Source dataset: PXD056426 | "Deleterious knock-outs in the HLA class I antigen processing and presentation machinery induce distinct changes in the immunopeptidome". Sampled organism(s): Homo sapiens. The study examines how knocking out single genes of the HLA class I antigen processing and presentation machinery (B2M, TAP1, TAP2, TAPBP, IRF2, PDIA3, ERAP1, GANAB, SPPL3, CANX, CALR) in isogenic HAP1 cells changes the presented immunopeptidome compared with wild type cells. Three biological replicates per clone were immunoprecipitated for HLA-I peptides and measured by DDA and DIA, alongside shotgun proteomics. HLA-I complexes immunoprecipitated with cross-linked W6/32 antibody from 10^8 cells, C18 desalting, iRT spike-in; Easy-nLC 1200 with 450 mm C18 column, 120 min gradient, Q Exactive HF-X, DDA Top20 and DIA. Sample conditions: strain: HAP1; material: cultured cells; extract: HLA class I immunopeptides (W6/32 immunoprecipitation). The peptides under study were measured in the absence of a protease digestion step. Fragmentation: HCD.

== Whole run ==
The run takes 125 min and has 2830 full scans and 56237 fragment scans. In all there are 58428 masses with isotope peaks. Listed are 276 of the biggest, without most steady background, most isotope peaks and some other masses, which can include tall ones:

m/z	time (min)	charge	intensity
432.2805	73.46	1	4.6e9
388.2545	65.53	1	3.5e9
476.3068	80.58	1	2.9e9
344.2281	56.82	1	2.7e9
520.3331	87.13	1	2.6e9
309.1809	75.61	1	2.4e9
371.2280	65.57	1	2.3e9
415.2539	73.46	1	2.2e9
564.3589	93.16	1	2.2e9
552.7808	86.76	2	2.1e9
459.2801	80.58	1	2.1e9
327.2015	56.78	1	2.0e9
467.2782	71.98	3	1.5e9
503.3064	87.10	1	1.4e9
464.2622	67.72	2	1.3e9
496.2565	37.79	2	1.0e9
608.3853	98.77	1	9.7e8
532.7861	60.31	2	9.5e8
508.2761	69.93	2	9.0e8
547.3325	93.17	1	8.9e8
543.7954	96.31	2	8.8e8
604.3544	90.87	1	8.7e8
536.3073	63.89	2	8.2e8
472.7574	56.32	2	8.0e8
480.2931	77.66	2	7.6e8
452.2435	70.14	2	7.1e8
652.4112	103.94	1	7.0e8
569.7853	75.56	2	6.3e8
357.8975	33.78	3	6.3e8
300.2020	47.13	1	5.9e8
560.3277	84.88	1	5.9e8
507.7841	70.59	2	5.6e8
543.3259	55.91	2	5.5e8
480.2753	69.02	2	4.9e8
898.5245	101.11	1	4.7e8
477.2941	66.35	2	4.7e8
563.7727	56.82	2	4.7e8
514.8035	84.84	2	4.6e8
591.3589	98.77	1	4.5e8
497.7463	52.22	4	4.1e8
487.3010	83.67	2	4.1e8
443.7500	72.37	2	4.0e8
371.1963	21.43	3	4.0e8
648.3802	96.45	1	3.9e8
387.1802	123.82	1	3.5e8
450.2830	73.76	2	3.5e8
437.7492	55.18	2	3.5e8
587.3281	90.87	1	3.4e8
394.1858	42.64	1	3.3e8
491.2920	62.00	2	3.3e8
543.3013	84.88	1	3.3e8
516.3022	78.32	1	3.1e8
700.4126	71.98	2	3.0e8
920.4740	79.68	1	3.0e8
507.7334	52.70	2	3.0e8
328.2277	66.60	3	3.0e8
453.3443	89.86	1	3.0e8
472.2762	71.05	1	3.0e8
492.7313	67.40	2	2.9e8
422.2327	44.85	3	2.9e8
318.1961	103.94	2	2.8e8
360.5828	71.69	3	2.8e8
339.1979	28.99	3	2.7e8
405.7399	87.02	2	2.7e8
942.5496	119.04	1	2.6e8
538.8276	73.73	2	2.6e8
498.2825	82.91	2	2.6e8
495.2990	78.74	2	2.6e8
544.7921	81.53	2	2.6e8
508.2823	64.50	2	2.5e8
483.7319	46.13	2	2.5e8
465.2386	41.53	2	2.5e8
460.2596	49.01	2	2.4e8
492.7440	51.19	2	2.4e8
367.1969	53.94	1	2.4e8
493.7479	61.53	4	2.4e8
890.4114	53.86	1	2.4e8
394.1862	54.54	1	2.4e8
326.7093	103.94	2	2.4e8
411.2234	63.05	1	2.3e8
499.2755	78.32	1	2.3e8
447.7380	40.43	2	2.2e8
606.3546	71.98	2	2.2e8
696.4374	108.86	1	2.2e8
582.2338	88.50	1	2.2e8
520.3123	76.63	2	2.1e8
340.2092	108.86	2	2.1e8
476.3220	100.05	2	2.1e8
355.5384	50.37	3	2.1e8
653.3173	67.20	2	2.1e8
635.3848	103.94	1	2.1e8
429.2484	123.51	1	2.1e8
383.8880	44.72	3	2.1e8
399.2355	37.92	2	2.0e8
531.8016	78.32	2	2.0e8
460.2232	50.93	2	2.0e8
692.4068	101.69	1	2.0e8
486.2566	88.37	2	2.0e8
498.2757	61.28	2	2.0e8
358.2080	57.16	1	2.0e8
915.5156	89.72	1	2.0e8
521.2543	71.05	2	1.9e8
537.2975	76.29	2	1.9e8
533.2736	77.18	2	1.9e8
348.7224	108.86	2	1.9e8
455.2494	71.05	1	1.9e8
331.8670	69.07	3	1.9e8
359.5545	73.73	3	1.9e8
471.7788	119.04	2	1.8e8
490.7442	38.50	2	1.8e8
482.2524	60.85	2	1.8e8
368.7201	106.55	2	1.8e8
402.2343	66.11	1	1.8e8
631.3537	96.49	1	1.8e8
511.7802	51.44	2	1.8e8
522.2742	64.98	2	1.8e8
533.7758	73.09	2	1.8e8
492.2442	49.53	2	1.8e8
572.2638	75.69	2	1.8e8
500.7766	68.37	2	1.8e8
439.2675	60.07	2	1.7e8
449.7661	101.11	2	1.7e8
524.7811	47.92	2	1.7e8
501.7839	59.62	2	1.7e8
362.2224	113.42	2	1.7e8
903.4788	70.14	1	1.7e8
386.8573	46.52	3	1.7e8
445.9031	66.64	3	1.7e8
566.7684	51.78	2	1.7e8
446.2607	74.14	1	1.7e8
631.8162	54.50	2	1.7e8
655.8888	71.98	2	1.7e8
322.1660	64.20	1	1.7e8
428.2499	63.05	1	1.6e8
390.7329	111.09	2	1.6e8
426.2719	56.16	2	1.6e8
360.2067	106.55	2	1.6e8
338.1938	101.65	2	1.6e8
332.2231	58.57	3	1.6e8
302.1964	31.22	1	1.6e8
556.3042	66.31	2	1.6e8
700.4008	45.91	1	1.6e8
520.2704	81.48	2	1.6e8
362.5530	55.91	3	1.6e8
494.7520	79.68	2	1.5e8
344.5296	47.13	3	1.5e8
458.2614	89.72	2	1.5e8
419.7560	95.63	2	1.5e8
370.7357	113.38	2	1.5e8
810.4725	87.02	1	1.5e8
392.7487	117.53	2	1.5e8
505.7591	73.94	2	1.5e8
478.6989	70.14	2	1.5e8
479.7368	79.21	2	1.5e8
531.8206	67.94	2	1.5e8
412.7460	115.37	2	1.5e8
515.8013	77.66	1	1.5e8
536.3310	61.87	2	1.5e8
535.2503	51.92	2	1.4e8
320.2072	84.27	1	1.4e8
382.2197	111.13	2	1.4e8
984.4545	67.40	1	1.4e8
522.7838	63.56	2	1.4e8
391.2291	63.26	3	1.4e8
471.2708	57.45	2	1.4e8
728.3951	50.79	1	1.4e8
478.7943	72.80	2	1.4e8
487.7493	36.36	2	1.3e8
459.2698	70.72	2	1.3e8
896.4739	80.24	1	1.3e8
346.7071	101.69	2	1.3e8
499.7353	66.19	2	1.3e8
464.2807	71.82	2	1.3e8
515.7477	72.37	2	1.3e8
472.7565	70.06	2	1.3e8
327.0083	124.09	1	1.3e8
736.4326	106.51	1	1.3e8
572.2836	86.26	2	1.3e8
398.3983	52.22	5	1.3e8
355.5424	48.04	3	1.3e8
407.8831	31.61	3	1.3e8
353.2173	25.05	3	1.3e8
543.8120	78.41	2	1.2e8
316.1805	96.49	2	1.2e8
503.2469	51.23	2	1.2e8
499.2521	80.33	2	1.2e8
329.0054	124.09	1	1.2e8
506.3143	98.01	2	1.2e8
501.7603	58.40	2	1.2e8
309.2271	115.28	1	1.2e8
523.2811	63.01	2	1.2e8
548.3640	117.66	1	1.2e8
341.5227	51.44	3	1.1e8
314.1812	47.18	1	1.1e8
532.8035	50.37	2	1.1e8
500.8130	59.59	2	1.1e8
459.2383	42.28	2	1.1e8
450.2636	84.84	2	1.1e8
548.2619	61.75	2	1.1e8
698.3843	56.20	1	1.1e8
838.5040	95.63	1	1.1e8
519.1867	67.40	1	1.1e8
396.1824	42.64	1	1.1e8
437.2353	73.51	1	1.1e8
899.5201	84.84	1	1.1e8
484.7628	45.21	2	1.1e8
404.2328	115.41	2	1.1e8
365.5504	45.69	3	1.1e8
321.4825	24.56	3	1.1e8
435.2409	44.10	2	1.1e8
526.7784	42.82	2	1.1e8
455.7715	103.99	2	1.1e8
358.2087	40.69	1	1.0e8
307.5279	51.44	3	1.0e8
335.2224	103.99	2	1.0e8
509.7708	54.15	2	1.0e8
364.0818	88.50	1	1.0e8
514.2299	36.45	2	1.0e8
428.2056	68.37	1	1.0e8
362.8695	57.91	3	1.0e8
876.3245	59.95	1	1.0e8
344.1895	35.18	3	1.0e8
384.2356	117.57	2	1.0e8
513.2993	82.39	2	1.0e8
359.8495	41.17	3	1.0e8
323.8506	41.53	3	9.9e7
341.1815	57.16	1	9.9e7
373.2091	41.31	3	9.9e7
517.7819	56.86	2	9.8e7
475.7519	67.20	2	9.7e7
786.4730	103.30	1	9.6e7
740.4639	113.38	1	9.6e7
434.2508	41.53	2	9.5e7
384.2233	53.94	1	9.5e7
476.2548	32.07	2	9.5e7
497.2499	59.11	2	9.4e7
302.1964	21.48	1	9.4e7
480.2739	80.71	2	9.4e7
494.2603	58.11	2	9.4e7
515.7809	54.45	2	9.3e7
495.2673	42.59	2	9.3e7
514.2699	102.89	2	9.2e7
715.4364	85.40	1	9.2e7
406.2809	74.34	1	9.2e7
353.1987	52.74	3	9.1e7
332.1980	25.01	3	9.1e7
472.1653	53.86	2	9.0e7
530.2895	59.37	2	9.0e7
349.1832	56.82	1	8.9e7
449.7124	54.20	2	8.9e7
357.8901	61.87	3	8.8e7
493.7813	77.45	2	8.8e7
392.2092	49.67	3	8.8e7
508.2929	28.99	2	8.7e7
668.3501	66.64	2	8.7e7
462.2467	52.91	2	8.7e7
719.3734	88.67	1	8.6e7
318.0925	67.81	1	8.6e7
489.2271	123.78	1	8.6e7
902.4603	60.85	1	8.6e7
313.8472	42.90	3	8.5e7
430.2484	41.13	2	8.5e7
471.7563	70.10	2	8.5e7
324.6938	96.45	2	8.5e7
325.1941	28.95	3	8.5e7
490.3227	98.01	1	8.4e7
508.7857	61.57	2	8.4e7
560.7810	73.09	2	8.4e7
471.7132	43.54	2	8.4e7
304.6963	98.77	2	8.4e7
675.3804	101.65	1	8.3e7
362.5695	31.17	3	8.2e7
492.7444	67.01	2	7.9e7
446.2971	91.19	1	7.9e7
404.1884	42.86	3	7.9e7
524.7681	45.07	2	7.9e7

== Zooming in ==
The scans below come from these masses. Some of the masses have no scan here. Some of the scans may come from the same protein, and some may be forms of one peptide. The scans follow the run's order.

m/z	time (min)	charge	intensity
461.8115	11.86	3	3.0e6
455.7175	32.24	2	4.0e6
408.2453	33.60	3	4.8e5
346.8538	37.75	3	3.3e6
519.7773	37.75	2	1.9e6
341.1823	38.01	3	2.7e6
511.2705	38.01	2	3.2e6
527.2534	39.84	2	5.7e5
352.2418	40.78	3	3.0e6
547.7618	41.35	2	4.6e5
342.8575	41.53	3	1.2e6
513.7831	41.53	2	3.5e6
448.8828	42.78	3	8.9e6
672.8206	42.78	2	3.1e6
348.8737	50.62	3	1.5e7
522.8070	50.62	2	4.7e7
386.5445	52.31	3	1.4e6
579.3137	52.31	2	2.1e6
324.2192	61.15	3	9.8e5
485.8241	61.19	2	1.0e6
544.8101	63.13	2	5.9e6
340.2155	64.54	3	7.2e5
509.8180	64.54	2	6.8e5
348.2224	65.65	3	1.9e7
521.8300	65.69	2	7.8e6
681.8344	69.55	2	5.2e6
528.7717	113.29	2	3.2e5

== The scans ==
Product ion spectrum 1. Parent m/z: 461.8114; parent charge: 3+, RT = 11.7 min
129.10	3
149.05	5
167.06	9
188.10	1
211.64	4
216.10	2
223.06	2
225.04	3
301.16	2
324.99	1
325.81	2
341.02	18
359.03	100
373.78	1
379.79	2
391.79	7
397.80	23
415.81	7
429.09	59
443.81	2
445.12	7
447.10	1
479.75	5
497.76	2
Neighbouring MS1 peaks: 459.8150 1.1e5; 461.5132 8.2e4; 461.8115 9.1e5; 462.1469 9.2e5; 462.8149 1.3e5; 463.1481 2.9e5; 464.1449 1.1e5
Rank 1: no reliable match

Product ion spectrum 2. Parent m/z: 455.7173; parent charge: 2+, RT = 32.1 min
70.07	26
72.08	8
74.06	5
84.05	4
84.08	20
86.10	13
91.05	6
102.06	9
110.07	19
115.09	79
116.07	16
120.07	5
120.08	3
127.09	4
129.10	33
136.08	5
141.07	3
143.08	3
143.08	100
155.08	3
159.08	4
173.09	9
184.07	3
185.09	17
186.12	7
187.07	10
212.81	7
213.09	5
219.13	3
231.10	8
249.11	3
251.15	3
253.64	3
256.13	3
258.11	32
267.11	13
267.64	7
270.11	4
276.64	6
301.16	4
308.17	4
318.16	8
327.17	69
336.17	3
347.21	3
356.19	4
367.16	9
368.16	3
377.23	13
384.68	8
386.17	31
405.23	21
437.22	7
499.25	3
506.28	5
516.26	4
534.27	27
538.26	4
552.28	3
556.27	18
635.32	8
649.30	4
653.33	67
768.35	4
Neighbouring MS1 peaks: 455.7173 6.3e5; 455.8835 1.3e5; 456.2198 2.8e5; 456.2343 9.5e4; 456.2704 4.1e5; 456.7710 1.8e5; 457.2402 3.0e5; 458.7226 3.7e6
Rank 1: AADPGLHET, 99%
Annotation: 70.07 [immonium P]; 74.06 [immonium T]; 84.05 [immonium E-18]; 86.10 [immonium L/I]; 102.06 [y_1-18]; 110.07 [immonium H]; 115.09 [a_2]; 120.07 [y_1]; 127.09 [internal PG-28]; 143.08 [b_2]; 155.08 [internal PG]; 159.08 [internal AD-28]; 185.09 [internal DP-28]; 187.07 [internal AD]; 213.09 [internal DP]; 231.10 [y_2-18]; 249.11 [y_2]; 251.15 [internal LH]; 258.11 [b_3]; 267.11 [internal HE]; 270.11 [internal DPG]; 308.17 [internal GLH]; 318.16 [y_6-18^2]; 327.17 [y_6^2]; 368.16 [y_3-18]; 384.68 [y_7^2]; 386.17 [y_3]; 405.23 [internal PGLH]; 437.22 [internal GLHE]; 499.25 [y_4]; 534.27 [internal PGLHE]; 538.26 [y_5-18]; 556.27 [y_5]; 635.32 [y_6-18]; 653.33 [y_6]; 768.35 [y_7]

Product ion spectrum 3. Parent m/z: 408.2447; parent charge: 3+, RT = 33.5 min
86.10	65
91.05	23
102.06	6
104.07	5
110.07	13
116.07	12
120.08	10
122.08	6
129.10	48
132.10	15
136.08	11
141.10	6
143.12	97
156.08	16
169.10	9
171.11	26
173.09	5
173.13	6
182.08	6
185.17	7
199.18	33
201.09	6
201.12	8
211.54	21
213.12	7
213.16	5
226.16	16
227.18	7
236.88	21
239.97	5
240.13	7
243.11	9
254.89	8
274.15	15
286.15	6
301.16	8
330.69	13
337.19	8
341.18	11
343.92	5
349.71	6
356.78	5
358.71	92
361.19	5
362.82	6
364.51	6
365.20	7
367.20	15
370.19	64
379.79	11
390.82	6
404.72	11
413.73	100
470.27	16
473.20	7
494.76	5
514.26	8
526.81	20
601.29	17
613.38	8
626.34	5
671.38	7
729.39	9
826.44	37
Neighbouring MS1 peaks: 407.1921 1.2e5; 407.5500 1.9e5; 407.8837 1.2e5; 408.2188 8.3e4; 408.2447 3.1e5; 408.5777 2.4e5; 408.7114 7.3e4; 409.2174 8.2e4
Rank 1: AVLLPKKTESH, 99%
Annotation: 86.10 [immonium L/I]; 102.06 [immonium E]; 110.07 [immonium H]; 143.12 [a_2]; 156.08 [y_1]; 171.11 [b_2]; 185.17 [internal VL-28]; 199.18 [internal LL-28]; 213.16 [internal VL]; 226.16 [internal PK]; 227.18 [internal LL]; 243.11 [y_2]; 365.20 [y_6^2]; 404.72 [y_7-18^2]; 413.73 [y_7^2]; 470.27 [y_8^2]; 473.20 [y_4]; 526.81 [y_9^2]; 601.29 [y_5]; 671.38 [internal PKKTES]; 729.39 [y_6]; 826.44 [y_7]

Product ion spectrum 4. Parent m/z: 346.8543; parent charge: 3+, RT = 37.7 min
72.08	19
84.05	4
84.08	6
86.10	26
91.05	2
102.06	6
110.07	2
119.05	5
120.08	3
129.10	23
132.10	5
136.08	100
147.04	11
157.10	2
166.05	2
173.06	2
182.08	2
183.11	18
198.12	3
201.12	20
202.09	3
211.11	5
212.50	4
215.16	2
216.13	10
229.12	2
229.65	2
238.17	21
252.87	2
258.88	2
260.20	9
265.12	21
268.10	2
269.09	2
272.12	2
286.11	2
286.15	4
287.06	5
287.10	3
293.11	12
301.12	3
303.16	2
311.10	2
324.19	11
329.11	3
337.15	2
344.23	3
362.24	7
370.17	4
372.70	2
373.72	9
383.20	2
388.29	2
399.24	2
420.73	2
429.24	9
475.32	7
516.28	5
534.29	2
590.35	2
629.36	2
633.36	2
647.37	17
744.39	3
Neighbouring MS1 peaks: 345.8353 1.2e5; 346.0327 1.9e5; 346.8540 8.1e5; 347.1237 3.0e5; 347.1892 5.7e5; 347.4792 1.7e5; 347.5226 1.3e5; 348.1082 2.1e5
Rank 1: YEVGDSKKL, 99%
Annotation: 72.08 [immonium V]; 84.05 [immonium E-18]; 84.08 [immonium K-17]; 86.10 [immonium L/I]; 102.06 [immonium E]; 129.10 [internal VG-28]; 132.10 [y_1]; 136.08 [immonium Y]; 157.10 [internal VG]; 173.06 [internal GD]; 198.12 [internal SK-18]; 201.12 [internal EV-28]; 211.11 [internal EV-18]; 216.13 [internal SK]; 229.12 [internal EV]; 229.65 [y_4-17^2]; 238.17 [y_4^2]; 260.20 [y_2]; 265.12 [a_2]; 272.12 [internal VGD]; 293.11 [b_2]; 324.19 [y_6^2]; 344.23 [internal SKK]; 373.72 [y_7^2]; 388.29 [y_3]; 429.24 [y_8-18^2]; 475.32 [y_4]; 590.35 [y_5]; 629.36 [y_6-18]; 647.37 [y_6]

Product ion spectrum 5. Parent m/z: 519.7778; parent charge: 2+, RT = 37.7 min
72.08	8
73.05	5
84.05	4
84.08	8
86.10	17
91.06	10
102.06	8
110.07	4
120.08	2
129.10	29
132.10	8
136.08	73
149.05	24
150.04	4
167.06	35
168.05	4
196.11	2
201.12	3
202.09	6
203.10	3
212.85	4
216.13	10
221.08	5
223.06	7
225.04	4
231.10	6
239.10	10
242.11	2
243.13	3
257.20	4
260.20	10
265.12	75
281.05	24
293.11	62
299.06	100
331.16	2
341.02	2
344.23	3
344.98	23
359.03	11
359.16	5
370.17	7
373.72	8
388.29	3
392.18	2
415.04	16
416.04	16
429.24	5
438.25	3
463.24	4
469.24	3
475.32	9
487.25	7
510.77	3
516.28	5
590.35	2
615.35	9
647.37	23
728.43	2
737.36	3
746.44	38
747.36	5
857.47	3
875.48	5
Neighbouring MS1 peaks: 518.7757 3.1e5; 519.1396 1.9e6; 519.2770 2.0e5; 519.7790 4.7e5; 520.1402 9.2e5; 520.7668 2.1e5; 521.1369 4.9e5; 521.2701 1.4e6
Same neutral mass as scan 4, at another charge and at about the same time. Shared peaks include that scan's b_2, y_1, y_2, y_3, y_4, y_5, y_6 and y_7^2.
Rank 1: YEVGDSKKL, 99%
Annotation: 72.08 [immonium V]; 84.05 [immonium E-18]; 84.08 [immonium K-17]; 86.10 [immonium L/I]; 102.06 [immonium E]; 132.10 [y_1]; 136.08 [immonium Y]; 216.13 [internal SK]; 257.20 [internal KK]; 260.20 [y_2]; 265.12 [a_2]; 293.11 [b_2]; 331.16 [internal DSK]; 344.23 [internal SKK]; 359.16 [internal VGDS]; 373.72 [y_7^2]; 388.29 [y_3]; 392.18 [b_3]; 429.24 [y_8-18^2]; 438.25 [y_8^2]; 475.32 [y_4]; 510.77 [p-18^2]; 590.35 [y_5]; 647.37 [y_6]; 728.43 [y_7-18]; 746.44 [y_7]; 857.47 [y_8-18]; 875.48 [y_8]

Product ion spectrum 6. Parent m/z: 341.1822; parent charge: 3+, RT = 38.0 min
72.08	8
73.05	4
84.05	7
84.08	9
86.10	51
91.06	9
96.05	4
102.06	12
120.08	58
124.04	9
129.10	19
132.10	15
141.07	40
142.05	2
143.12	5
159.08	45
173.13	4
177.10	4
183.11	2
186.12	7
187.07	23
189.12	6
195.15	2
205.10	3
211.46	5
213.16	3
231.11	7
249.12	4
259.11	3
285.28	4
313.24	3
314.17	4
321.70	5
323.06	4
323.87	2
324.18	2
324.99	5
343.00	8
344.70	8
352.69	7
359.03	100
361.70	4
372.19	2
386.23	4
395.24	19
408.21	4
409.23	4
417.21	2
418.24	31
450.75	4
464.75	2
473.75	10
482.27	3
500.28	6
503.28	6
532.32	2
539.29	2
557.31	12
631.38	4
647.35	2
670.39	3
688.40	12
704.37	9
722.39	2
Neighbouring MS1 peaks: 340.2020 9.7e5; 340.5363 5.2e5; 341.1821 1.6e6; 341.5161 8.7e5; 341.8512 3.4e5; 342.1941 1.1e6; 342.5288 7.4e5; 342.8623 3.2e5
Rank 1: GEFGKKADGL, 99%
Annotation: 84.05 [immonium E-18]; 84.08 [immonium K-17]; 86.10 [immonium L/I]; 102.06 [immonium E]; 120.08 [immonium F]; 132.10 [y_1]; 159.08 [a_2]; 177.10 [internal FG-28]; 186.12 [internal GK]; 187.07 [b_2]; 189.12 [y_2]; 205.10 [internal FG]; 324.18 [b_6^2]; 344.70 [y_7^2]; 372.19 [internal KADG]; 408.21 [b_8-18^2]; 409.23 [y_8-18^2]; 417.21 [b_8^2]; 418.24 [y_8^2]; 473.75 [y_9-18^2]; 503.28 [y_5]; 631.38 [y_6]; 647.35 [b_6]; 670.39 [y_7-18]; 688.40 [y_7]

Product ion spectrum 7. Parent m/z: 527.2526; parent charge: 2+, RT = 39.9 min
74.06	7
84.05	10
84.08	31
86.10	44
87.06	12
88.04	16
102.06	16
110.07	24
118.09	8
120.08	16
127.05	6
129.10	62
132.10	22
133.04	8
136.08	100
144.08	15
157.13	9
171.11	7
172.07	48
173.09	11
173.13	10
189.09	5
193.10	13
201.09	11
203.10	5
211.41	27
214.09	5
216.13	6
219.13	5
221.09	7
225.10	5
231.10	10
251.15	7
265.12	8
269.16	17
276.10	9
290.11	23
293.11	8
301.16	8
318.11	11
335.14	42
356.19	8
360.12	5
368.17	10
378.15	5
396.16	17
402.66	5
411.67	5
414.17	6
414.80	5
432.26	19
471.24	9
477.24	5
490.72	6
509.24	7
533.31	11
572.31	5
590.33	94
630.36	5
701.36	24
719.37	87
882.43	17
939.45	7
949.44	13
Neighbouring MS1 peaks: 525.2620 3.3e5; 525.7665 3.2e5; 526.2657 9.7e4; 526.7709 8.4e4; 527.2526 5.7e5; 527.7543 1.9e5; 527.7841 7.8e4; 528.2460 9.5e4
Rank 1: NGYEGTGRSL, 99%
Annotation: 74.06 [immonium T]; 84.05 [immonium E-18]; 86.10 [immonium L/I]; 87.06 [a_1]; 102.06 [immonium E]; 132.10 [y_1]; 136.08 [immonium Y]; 144.08 [a_2]; 172.07 [b_2]; 193.10 [internal GY-28]; 219.13 [y_2]; 221.09 [internal GY]; 265.12 [internal YE-28]; 293.11 [internal YE]; 301.16 [internal GRS]; 318.11 [b_3-17]; 335.14 [b_3]; 432.26 [y_4]; 533.31 [y_5]; 572.31 [y_6-18]; 590.33 [y_6]; 701.36 [y_7-18]; 719.37 [y_7]; 882.43 [y_8]; 939.45 [y_9]

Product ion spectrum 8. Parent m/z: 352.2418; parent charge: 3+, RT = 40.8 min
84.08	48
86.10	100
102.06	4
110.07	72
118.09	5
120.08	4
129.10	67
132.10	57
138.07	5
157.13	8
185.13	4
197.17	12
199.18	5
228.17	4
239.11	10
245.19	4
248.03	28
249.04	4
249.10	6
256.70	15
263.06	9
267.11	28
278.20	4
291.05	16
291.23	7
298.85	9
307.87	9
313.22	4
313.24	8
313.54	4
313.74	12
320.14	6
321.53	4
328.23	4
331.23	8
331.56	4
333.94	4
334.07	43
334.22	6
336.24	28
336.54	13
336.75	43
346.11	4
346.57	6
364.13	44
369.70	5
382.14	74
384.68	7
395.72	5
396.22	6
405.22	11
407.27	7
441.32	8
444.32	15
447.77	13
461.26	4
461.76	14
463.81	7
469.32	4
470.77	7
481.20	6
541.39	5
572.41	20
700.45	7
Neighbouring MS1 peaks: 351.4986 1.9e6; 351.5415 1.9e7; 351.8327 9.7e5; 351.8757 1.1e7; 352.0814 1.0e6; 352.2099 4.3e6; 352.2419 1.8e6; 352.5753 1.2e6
Rank 1: KILAKRINV, 90%
Annotation: 84.08 [immonium K-17]; 86.10 [immonium L/I]; 118.09 [y_1]; 346.57 [p-17^3]; 407.27 [y_7^2]; 463.81 [y_8^2]; 469.32 [b_8^2]; 700.45 [y_6]
Further peaks fit a co-eluting peptide: HEDVKKALL/3 at m/z 351.54, with 132.10 [y_1]; 245.19 [y_2]; 267.11 [b_2]; 382.14 [b_3]; 444.32 [y_4]; 481.20 [b_4]; 572.41 [y_5]

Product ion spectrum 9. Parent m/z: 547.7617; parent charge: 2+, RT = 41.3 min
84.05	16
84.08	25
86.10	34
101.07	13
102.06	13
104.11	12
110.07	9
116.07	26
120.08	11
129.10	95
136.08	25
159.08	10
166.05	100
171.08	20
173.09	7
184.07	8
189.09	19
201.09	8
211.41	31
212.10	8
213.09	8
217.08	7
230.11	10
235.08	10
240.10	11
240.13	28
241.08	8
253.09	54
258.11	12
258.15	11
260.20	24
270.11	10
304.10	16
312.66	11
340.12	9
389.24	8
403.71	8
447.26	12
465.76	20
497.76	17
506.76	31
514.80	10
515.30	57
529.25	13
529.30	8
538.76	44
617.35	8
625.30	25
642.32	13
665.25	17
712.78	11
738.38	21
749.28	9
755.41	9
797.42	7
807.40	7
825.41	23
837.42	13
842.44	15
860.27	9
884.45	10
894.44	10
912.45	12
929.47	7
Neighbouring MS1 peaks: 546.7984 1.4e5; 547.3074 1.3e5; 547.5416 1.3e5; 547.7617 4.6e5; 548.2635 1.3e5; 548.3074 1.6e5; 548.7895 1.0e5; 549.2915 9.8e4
Rank 1: QELRDISSM[+15.9949], 99%
Annotation: 84.05 [immonium E-18]; 86.10 [immonium L/I]; 101.07 [a_1]; 102.06 [immonium E]; 166.05 [y_1]; 189.09 [y_2-64]; 230.11 [a_2]; 235.08 [y_2-18]; 240.10 [b_2-18]; 241.08 [b_2-17]; 253.09 [y_2]; 258.11 [b_2]; 312.66 [b_5-18^2]; 340.12 [y_3]; 538.76 [p-18^2]; 625.30 [b_5-17]; 642.32 [b_5]; 738.38 [b_6-17]; 755.41 [b_6]; 825.41 [b_7-17]; 837.42 [y_7]; 842.44 [b_7]; 912.45 [b_8-17]; 929.47 [b_8]

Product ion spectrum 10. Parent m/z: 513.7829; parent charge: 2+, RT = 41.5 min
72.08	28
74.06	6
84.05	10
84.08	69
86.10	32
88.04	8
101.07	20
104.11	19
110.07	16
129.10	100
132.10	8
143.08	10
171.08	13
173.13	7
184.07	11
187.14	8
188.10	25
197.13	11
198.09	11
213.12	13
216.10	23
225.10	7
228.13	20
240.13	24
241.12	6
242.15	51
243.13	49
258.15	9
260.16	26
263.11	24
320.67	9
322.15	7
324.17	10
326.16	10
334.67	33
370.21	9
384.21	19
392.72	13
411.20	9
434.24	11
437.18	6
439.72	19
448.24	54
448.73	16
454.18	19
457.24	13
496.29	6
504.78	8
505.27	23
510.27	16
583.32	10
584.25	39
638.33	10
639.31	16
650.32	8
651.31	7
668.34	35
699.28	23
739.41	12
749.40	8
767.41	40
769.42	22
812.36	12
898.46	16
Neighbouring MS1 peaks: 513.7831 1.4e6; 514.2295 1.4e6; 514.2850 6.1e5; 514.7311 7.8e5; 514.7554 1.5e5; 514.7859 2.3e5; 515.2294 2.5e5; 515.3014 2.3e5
Rank 1: KESVSHVQL, 99%
Annotation: 72.08 [immonium V]; 84.05 [immonium E-18]; 84.08 [immonium K-17]; 86.10 [immonium L/I]; 101.07 [immonium Q]; 110.07 [immonium H]; 132.10 [y_1]; 225.10 [internal SH]; 228.13 [internal VQ]; 240.13 [b_2-18]; 241.12 [b_2-17]; 242.15 [y_2-18]; 243.13 [y_2-17]; 258.15 [b_2]; 260.16 [y_2]; 324.17 [internal VSH]; 326.16 [b_6-17^2]; 334.67 [b_6^2]; 384.21 [b_7^2]; 411.20 [internal SVSH]; 439.72 [b_8-17^2]; 448.24 [b_8^2]; 504.78 [p-18^2]; 505.27 [p-17^2]; 583.32 [y_5]; 650.32 [b_6-18]; 651.31 [b_6-17]; 668.34 [b_6]; 739.41 [a_7]; 749.40 [b_7-18]; 767.41 [b_7]; 769.42 [y_7]; 898.46 [y_8]

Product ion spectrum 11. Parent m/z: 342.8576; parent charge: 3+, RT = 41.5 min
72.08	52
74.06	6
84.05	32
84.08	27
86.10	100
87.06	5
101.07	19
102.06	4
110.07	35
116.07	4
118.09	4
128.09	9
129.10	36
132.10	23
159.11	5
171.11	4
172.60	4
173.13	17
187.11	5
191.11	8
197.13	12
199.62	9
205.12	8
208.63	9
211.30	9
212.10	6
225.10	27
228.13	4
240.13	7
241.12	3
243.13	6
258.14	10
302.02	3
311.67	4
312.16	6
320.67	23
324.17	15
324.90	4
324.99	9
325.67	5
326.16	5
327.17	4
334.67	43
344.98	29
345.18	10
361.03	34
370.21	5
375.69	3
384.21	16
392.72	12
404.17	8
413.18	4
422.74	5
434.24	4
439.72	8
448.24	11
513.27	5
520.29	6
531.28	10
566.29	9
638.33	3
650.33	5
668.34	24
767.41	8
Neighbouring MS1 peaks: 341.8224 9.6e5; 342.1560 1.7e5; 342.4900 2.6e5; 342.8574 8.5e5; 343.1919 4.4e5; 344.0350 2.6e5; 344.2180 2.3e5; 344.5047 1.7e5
Same neutral mass as scan 10, in a different charge state and at about the same time. Shared peaks include that scan's b_2, b_6, b_6^2, b_7, b_7^2, b_8^2 and y_1.
Rank 1: KESVSHVQL, 99%
Annotation: 72.08 [immonium V]; 84.05 [immonium E-18]; 84.08 [immonium K-17]; 86.10 [immonium L/I]; 101.07 [immonium Q]; 102.06 [immonium E]; 110.07 [immonium H]; 132.10 [y_1]; 159.11 [internal SV-28]; 187.11 [internal SV]; 225.10 [internal SH]; 228.13 [y_6^3]; 240.13 [b_2-18]; 241.12 [b_2-17]; 243.13 [y_2-17]; 258.14 [b_2]; 324.17 [internal VSH]; 325.67 [b_6-18^2]; 326.16 [b_6-17^2]; 327.17 [b_3-18]; 334.67 [b_6^2]; 345.18 [b_3]; 375.69 [b_7-17^2]; 384.21 [b_7^2]; 439.72 [b_8-17^2]; 448.24 [b_8^2]; 513.27 [b_5-18]; 531.28 [b_5]; 566.29 [y_5-17]; 650.33 [b_6-18]; 668.34 [b_6]; 767.41 [b_7]

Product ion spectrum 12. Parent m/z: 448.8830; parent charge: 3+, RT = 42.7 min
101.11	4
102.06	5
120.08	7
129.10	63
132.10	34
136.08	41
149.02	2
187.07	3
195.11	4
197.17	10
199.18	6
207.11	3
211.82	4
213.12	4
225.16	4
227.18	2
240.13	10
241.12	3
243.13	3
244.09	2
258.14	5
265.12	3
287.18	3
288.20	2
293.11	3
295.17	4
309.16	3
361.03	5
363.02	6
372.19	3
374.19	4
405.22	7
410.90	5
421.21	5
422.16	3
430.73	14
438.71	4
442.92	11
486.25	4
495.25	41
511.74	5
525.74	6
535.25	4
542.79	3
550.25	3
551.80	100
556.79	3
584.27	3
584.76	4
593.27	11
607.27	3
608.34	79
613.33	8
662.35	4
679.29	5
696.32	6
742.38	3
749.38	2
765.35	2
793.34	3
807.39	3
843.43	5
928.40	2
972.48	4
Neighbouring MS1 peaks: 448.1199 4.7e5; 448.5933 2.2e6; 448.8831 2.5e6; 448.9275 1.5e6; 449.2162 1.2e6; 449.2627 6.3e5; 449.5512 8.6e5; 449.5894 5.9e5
Rank 1: KEYEEKGGEYL, 99%
Annotation: 101.11 [a_1]; 102.06 [immonium E]; 132.10 [y_1]; 136.08 [immonium Y]; 240.13 [b_2-18]; 241.12 [b_2-17]; 244.09 [internal GGE]; 258.14 [b_2]; 295.17 [y_2]; 372.19 [internal EKGG]; 421.21 [b_3]; 422.16 [internal EYE]; 525.74 [b_9^2]; 550.25 [b_4]; 607.27 [b_10^2]; 679.29 [b_5]; 807.39 [b_6]

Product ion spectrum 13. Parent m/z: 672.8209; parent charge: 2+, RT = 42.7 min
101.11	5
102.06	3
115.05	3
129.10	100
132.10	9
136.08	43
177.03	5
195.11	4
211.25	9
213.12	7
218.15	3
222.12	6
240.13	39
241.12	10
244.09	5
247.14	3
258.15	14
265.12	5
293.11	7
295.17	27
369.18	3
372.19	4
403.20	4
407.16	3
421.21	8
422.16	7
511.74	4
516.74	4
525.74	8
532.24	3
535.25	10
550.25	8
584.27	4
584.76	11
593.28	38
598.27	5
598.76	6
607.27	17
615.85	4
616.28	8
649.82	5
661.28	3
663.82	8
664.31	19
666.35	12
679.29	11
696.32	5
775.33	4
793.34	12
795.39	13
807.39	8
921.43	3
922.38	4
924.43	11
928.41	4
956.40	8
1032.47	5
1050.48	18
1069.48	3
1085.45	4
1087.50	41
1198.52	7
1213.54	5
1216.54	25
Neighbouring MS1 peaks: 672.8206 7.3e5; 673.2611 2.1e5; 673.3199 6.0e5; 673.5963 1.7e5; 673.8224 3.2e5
Same neutral mass as scan 12, at another charge and at about the same time. Recurring here: scan 12's b_3, b_4, b_5, b_6, b_9^2, b_10^2, y_1 and y_2.
Rank 1: KEYEEKGGEYL, 99%
Annotation: 101.11 [a_1]; 102.06 [immonium E]; 115.05 [internal GG]; 132.10 [y_1]; 136.08 [immonium Y]; 240.13 [b_2-18]; 241.12 [b_2-17]; 244.09 [internal GGE]; 258.15 [b_2]; 265.12 [internal EY-28]; 293.11 [internal EY]; 295.17 [y_2]; 372.19 [internal EKGG]; 403.20 [b_3-18]; 407.16 [internal GGEY]; 421.21 [b_3]; 422.16 [internal EYE]; 516.74 [b_9-18^2]; 525.74 [b_9^2]; 532.24 [b_4-18]; 550.25 [b_4]; 598.27 [b_10-18^2]; 598.76 [b_10-17^2]; 607.27 [b_10^2]; 661.28 [b_5-18]; 663.82 [p-18^2]; 664.31 [p-17^2]; 666.35 [y_6]; 679.29 [b_5]; 795.39 [y_7]; 807.39 [b_6]; 921.43 [b_8]; 924.43 [y_8]; 1032.47 [b_9-18]; 1050.48 [b_9]; 1069.48 [y_9-18]; 1087.50 [y_9]; 1198.52 [y_10-18]; 1213.54 [b_10]; 1216.54 [y_10]

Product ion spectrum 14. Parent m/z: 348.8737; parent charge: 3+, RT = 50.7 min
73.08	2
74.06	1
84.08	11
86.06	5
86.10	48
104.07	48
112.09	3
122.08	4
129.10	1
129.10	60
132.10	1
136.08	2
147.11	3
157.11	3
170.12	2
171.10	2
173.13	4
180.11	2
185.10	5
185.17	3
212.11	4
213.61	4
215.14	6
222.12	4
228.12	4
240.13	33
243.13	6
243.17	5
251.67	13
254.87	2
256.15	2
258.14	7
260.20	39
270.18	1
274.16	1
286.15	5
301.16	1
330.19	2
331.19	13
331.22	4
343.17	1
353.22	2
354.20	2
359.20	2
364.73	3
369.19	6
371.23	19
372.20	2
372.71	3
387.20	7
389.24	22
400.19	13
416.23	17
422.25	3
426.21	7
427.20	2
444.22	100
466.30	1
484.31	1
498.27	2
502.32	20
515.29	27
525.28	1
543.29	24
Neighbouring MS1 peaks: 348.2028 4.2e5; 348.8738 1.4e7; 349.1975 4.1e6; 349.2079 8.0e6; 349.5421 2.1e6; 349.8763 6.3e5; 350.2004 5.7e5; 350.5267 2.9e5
Rank 1: RETGVIEKL, 99%
Annotation: 74.06 [immonium T]; 84.08 [immonium K-17]; 86.10 [immonium L/I]; 112.09 [immonium R-17]; 132.10 [y_1]; 185.10 [b_3-18^2]; 213.61 [b_4-18^2]; 215.14 [internal IE-28]; 240.13 [internal EK-18]; 243.13 [internal IE]; 243.17 [y_2-17]; 251.67 [y_4^2]; 258.14 [internal EK]; 260.20 [y_2]; 270.18 [internal GVI]; 286.15 [b_2]; 359.20 [a_3]; 369.19 [b_3-18]; 371.23 [y_3-18]; 387.20 [b_3]; 389.24 [y_3]; 416.23 [a_4]; 426.21 [b_4-18]; 427.20 [b_4-17]; 444.22 [b_4]; 484.31 [y_4-18]; 502.32 [y_4]; 515.29 [a_5]; 525.28 [b_5-18]; 543.29 [b_5]

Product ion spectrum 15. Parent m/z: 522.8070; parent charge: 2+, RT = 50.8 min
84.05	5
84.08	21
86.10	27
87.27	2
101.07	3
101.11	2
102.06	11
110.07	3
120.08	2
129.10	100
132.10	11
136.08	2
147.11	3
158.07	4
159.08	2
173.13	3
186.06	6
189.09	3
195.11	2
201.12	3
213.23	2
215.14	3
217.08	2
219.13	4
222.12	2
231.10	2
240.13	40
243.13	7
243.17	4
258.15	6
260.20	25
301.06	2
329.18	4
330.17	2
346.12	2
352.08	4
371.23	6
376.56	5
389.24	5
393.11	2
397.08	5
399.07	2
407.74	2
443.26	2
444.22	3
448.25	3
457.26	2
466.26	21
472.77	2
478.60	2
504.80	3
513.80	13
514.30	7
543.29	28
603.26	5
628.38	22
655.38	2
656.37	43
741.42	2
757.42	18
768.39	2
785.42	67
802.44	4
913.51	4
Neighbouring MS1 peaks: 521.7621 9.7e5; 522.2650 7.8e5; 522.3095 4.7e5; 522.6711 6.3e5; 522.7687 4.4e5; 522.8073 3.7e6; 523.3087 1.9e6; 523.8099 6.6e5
Same neutral mass as scan 14, in a different charge state and at about the same time. Shared peaks include that scan's b_4, b_5, y_1, y_2 and y_3.
Rank 1: RETGVIEKL, 99%
Annotation: 84.05 [immonium E-18]; 84.08 [immonium K-17]; 86.10 [immonium L/I]; 101.11 [immonium K]; 102.06 [immonium E]; 132.10 [y_1]; 159.08 [internal TG]; 215.14 [internal IE-28]; 231.10 [internal ET]; 240.13 [internal EK-18]; 243.13 [internal IE]; 243.17 [y_2-17]; 258.15 [internal EK]; 260.20 [y_2]; 371.23 [y_3-18]; 389.24 [y_3]; 444.22 [b_4]; 448.25 [b_8-18^2]; 457.26 [b_8^2]; 513.80 [p-18^2]; 514.30 [p-17^2]; 543.29 [b_5]; 628.38 [a_6]; 656.37 [b_6]; 757.42 [a_7]; 768.39 [b_7-17]; 785.42 [b_7]; 913.51 [b_8]

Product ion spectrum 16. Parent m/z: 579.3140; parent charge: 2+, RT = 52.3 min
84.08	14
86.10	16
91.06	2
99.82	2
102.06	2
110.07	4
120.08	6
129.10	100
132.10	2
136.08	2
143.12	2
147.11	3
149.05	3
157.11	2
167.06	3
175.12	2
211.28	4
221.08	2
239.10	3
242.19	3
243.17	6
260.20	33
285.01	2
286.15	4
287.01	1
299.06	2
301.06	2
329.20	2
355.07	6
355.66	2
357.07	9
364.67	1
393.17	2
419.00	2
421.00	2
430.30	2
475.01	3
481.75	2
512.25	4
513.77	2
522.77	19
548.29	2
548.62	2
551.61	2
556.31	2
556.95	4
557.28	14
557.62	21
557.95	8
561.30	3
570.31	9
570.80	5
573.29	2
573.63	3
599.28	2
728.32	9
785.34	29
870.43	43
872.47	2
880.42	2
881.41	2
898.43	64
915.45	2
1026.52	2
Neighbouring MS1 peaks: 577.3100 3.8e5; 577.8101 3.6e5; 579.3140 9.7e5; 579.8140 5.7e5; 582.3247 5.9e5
Rank 1: REPESEGIKL, 99%
Annotation: 84.08 [immonium K-17]; 86.10 [immonium L/I]; 102.06 [immonium E]; 132.10 [y_1]; 242.19 [y_2-18]; 243.17 [y_2-17]; 260.20 [y_2]; 286.15 [b_2]; 355.66 [b_6-18^2]; 364.67 [b_6^2]; 393.17 [b_7^2]; 430.30 [y_4]; 512.25 [b_4]; 513.77 [b_9^2]; 570.31 [p-18^2]; 570.80 [p-17^2]; 599.28 [b_5]; 728.32 [b_6]; 785.34 [b_7]; 870.43 [a_8]; 872.47 [y_8]; 880.42 [b_8-18]; 881.41 [b_8-17]; 898.43 [b_8]; 1026.52 [b_9]

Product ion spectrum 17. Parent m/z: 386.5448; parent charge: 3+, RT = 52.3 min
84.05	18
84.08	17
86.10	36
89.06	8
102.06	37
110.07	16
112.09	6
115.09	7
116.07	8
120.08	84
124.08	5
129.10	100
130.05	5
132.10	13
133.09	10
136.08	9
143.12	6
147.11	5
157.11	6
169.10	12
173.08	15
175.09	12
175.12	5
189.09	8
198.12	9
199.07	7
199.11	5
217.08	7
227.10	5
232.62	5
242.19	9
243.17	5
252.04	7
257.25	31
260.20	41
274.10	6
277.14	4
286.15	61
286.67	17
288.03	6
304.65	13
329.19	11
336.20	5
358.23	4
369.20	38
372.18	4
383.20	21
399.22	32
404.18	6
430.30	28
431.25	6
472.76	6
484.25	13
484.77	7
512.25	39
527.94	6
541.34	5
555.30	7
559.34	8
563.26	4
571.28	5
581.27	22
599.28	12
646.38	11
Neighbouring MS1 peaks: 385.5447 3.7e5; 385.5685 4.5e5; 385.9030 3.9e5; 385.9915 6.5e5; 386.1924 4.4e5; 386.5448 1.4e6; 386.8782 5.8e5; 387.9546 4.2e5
Same neutral mass as scan 16, in a different charge state and at about the same time. Shared peaks include scan 16's b_2, b_4, b_5, y_1, y_2 and y_4.
Rank 1: REPESEGIKL, 99%
Annotation: 84.05 [immonium E-18]; 84.08 [immonium K-17]; 86.10 [immonium L/I]; 102.06 [immonium E]; 112.09 [immonium R-17]; 132.10 [y_1]; 242.19 [y_2-18]; 243.17 [y_2-17]; 260.20 [y_2]; 274.10 [internal SEG]; 286.15 [b_2]; 383.20 [b_3]; 430.30 [y_4]; 484.25 [a_4]; 512.25 [b_4]; 541.34 [y_5-18]; 559.34 [y_5]; 571.28 [a_5]; 581.27 [b_5-18]; 599.28 [b_5]; 646.38 [y_6]

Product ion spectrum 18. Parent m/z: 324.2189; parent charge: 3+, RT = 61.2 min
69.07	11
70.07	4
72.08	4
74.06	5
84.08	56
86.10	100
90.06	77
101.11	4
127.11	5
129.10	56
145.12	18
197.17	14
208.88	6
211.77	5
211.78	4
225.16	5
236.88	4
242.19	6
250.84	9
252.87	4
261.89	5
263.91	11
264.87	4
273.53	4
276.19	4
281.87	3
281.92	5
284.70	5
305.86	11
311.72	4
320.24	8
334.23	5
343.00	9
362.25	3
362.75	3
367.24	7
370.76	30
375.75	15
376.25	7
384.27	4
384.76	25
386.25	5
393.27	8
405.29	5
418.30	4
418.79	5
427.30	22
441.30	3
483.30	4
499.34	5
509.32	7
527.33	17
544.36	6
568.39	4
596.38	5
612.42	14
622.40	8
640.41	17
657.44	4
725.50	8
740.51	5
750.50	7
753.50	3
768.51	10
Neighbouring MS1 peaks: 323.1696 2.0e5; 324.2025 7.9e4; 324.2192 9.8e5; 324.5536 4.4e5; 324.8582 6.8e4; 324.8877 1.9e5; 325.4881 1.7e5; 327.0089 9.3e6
Rank 1: KLLGRVTIA, 99%
Annotation: 72.08 [immonium V]; 74.06 [immonium T]; 84.08 [immonium K-17]; 86.10 [immonium L/I]; 90.06 [y_1]; 101.11 [a_1]; 225.16 [b_2-17]; 242.19 [b_2]; 276.19 [b_5-17^2]; 284.70 [b_5^2]; 334.23 [b_6^2]; 375.75 [b_7-18^2]; 376.25 [b_7-17^2]; 384.76 [b_7^2]; 441.30 [b_8^2]; 568.39 [b_5]; 740.51 [a_7]; 750.50 [b_7-18]; 768.51 [b_7]

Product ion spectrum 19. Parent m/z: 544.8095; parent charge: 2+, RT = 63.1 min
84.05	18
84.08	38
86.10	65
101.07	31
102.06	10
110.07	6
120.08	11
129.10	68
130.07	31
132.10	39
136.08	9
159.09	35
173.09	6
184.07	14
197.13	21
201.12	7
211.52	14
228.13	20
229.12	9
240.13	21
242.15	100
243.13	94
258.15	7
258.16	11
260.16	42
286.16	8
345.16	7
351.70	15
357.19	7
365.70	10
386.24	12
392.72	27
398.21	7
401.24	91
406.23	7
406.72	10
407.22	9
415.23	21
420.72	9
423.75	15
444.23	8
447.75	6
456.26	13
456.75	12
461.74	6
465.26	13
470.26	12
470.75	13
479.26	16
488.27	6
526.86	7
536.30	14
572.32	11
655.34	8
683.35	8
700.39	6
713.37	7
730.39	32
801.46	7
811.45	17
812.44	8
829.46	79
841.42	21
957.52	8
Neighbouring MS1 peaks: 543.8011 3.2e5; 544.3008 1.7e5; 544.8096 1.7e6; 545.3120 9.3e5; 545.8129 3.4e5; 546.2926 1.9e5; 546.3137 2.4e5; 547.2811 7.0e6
Rank 1: KEKGTWVQL, 99%
Annotation: 84.05 [immonium E-18]; 84.08 [immonium K-17]; 86.10 [immonium L/I]; 101.07 [immonium Q]; 102.06 [immonium E]; 132.10 [y_1]; 159.09 [immonium W]; 228.13 [internal VQ]; 240.13 [b_2-18]; 242.15 [y_2-18]; 243.13 [y_2-17]; 258.15 [b_2]; 258.16 [internal WV-28]; 260.16 [y_2]; 286.16 [internal WV]; 345.16 [internal GTW]; 357.19 [b_6-17^2]; 365.70 [b_6^2]; 386.24 [b_3]; 406.23 [b_7-18^2]; 406.72 [b_7-17^2]; 415.23 [b_7^2]; 444.23 [internal GTWV]; 470.26 [b_8-18^2]; 470.75 [b_8-17^2]; 479.26 [b_8^2]; 536.30 [p-17^2]; 713.37 [b_6-17]; 730.39 [b_6]; 801.46 [a_7]; 811.45 [b_7-18]; 829.46 [b_7]; 957.52 [b_8]

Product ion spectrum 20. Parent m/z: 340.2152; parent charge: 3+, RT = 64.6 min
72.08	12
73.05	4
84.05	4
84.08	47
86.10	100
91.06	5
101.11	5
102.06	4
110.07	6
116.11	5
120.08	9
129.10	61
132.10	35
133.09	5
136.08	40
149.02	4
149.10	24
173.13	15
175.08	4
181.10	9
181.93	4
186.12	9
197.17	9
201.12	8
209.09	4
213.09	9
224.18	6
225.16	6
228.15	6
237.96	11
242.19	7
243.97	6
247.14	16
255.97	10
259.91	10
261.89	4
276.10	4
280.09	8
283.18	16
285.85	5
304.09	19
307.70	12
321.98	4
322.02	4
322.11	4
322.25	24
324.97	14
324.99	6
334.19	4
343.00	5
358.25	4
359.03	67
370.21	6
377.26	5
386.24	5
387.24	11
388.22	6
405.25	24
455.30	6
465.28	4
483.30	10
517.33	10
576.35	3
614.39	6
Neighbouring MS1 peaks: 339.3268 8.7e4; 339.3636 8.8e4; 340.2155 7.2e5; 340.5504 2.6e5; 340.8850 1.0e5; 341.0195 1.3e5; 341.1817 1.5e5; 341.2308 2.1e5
Rank 1: KLYPGKSLL, 99%
Annotation: 84.08 [immonium K-17]; 86.10 [immonium L/I]; 101.11 [a_1]; 132.10 [y_1]; 136.08 [immonium Y]; 224.18 [b_2-18]; 225.16 [b_2-17]; 242.19 [b_2]; 283.18 [internal PGK]; 307.70 [y_6^2]; 370.21 [internal PGKS]; 377.26 [a_3]; 386.24 [internal GKSL]; 387.24 [b_3-18]; 388.22 [b_3-17]; 405.25 [b_3]; 483.30 [internal PGKSL]; 517.33 [y_5]; 614.39 [y_6]

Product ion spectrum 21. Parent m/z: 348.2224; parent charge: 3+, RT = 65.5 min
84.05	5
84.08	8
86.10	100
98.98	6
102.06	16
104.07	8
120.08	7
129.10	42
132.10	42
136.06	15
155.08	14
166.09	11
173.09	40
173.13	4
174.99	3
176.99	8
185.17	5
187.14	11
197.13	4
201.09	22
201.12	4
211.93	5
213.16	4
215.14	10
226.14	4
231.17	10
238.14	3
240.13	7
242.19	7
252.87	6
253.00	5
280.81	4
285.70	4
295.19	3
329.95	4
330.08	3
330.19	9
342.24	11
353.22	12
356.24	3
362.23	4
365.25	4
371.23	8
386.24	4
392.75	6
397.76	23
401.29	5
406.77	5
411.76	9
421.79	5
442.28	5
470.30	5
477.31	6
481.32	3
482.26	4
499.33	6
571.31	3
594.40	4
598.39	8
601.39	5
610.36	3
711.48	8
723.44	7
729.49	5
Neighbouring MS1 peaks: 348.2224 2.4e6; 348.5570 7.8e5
Rank 1: AELKEKIVL, 99%
Annotation: 84.05 [immonium E-18]; 84.08 [immonium K-17]; 86.10 [immonium L/I]; 102.06 [immonium E]; 132.10 [y_1]; 173.09 [a_2]; 201.09 [b_2]; 213.16 [y_2-18]; 231.17 [y_2]; 242.19 [internal LK]; 353.22 [internal ELK-18]; 356.24 [y_6-18^2]; 365.25 [y_6^2]; 371.23 [internal ELK]; 386.24 [internal KEK]; 421.79 [y_7^2]; 470.30 [internal EKIV]; 477.31 [y_8-18^2]; 499.33 [internal LKEK]; 571.31 [b_5]; 601.39 [y_5]; 711.48 [y_6-18]; 729.49 [y_6]

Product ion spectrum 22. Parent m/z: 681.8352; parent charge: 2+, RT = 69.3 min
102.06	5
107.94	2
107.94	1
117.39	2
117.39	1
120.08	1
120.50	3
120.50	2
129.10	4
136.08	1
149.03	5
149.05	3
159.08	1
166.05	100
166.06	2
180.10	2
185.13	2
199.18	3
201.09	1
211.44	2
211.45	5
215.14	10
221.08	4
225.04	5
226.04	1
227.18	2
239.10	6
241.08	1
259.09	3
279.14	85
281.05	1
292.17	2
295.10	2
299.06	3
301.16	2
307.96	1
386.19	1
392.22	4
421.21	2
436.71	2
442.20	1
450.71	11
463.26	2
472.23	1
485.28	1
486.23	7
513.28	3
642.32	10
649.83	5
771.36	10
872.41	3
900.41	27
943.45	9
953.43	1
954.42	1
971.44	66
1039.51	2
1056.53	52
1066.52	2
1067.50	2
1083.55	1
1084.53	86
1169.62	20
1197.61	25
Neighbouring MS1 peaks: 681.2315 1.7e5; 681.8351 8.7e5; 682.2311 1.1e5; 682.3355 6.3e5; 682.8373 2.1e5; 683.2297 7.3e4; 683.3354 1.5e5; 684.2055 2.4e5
Rank 1: RENLEEEAIIM[+15.9949], 99%
Annotation: 102.06 [immonium E]; 166.05 [y_1]; 185.13 [internal AI]; 199.18 [internal II-28]; 201.09 [internal EA]; 215.14 [y_2-64]; 227.18 [internal II]; 241.08 [internal EE-18]; 259.09 [internal EE]; 279.14 [y_2]; 386.19 [b_6^2]; 392.22 [y_3]; 442.20 [b_7-17^2]; 450.71 [b_7^2]; 463.26 [y_4]; 485.28 [a_4]; 486.23 [b_8^2]; 513.28 [b_4]; 642.32 [b_5]; 649.83 [p-64^2]; 771.36 [b_6]; 872.41 [a_7]; 900.41 [b_7]; 943.45 [a_8]; 953.43 [b_8-18]; 954.42 [b_8-17]; 971.44 [b_8]; 1056.53 [a_9]; 1066.52 [b_9-18]; 1067.50 [b_9-17]; 1084.53 [b_9]; 1169.62 [a_10]; 1197.61 [b_10]

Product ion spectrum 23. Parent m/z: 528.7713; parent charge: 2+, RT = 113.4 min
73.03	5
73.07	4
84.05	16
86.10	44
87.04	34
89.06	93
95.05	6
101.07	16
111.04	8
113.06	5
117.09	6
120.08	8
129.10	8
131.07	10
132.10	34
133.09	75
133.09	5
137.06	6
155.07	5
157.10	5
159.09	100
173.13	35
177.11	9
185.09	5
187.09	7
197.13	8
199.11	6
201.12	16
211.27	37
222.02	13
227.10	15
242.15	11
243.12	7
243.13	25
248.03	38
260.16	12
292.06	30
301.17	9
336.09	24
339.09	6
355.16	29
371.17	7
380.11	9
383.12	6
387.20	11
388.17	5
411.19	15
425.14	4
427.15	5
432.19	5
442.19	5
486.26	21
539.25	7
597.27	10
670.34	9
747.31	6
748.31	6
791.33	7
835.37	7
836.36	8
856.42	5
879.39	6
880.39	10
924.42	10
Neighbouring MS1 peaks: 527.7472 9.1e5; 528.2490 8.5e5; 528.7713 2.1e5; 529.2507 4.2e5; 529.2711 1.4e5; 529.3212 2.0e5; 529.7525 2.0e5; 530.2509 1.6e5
Rank 1: SLWPSPEQL, 99%
Annotation: 84.05 [immonium E-18]; 86.10 [immonium L/I]; 101.07 [immonium Q]; 132.10 [y_1]; 159.09 [immonium W]; 173.13 [a_2]; 201.12 [b_2]; 242.15 [y_2-18]; 243.13 [y_2-17]; 260.16 [y_2]; 355.16 [internal PEQ]; 371.17 [internal WPS]; 387.20 [b_3]; 411.19 [internal PSPE]; 442.19 [internal SPEQ]; 486.26 [y_4]; 539.25 [internal PSPEQ]; 670.34 [y_6]; 856.42 [y_7]

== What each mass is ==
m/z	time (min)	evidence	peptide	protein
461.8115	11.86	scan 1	unknown	-
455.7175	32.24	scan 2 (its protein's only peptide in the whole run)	AADPGLHET	HGH1 (rests on one peptide)
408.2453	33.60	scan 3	AVLLPKKTESH	H2AC4 (or a close relative)
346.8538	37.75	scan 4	YEVGDSKKL	CSDE1
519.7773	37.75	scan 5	YEVGDSKKL	CSDE1
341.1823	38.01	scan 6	GEFGKKADGL	EMC1
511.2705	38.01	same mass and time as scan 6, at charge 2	GEFGKKADGL	EMC1
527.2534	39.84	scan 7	NGYEGTGRSL	NAT10
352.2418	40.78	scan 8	KILAKRINV	RPL21
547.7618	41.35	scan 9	QELRDISSM[+15.9949]	FBXO28
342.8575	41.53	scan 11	KESVSHVQL	WDR27
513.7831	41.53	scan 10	KESVSHVQL	WDR27
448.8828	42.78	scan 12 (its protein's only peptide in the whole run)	KEYEEKGGEYL	ACTR5 (rests on one peptide)
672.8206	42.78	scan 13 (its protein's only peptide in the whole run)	KEYEEKGGEYL	ACTR5 (rests on one peptide)
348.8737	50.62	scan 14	RETGVIEKL	CSDE1
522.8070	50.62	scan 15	RETGVIEKL	CSDE1
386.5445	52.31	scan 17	REPESEGIKL	SECISBP2
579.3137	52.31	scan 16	REPESEGIKL	SECISBP2
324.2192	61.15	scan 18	KLLGRVTIA	H2AC4 (or a close relative)
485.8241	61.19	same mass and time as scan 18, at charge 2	KLLGRVTIA	H2AC4 (or a close relative)
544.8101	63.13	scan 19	KEKGTWVQL	RPL21
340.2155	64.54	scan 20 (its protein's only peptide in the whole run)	KLYPGKSLL	ANO10 (rests on one peptide)
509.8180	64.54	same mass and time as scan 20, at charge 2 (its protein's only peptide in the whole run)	KLYPGKSLL	ANO10 (rests on one peptide)
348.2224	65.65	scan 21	AELKEKIVL	OIP5
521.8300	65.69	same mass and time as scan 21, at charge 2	AELKEKIVL	OIP5
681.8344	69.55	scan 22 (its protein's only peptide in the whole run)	RENLEEEAIIM[+15.9949]	NDUFA13 (rests on one peptide)
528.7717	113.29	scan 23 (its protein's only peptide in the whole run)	SLWPSPEQL	GADD45GIP1 (rests on one peptide)

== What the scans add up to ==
- Scans 3 and 18: 2 peptides of Histone H2A type 1-B/E (H2AC4, P04908). These scans cover residues 96-104 and 114-124 of its 130 residues. Each could also come from a close relative.
- Scans 4, 5, 14 and 15: 2 peptides of Cold shock domain-containing protein E1 (CSDE1, O75534). These scans cover residues 25-33 and 690-698 of its 798 residues.
- Scans 8 and 19: 2 peptides of Large ribosomal subunit protein eL21 (RPL21, P46778). These scans cover residues 83-91 and 120-128 of its 160 residues.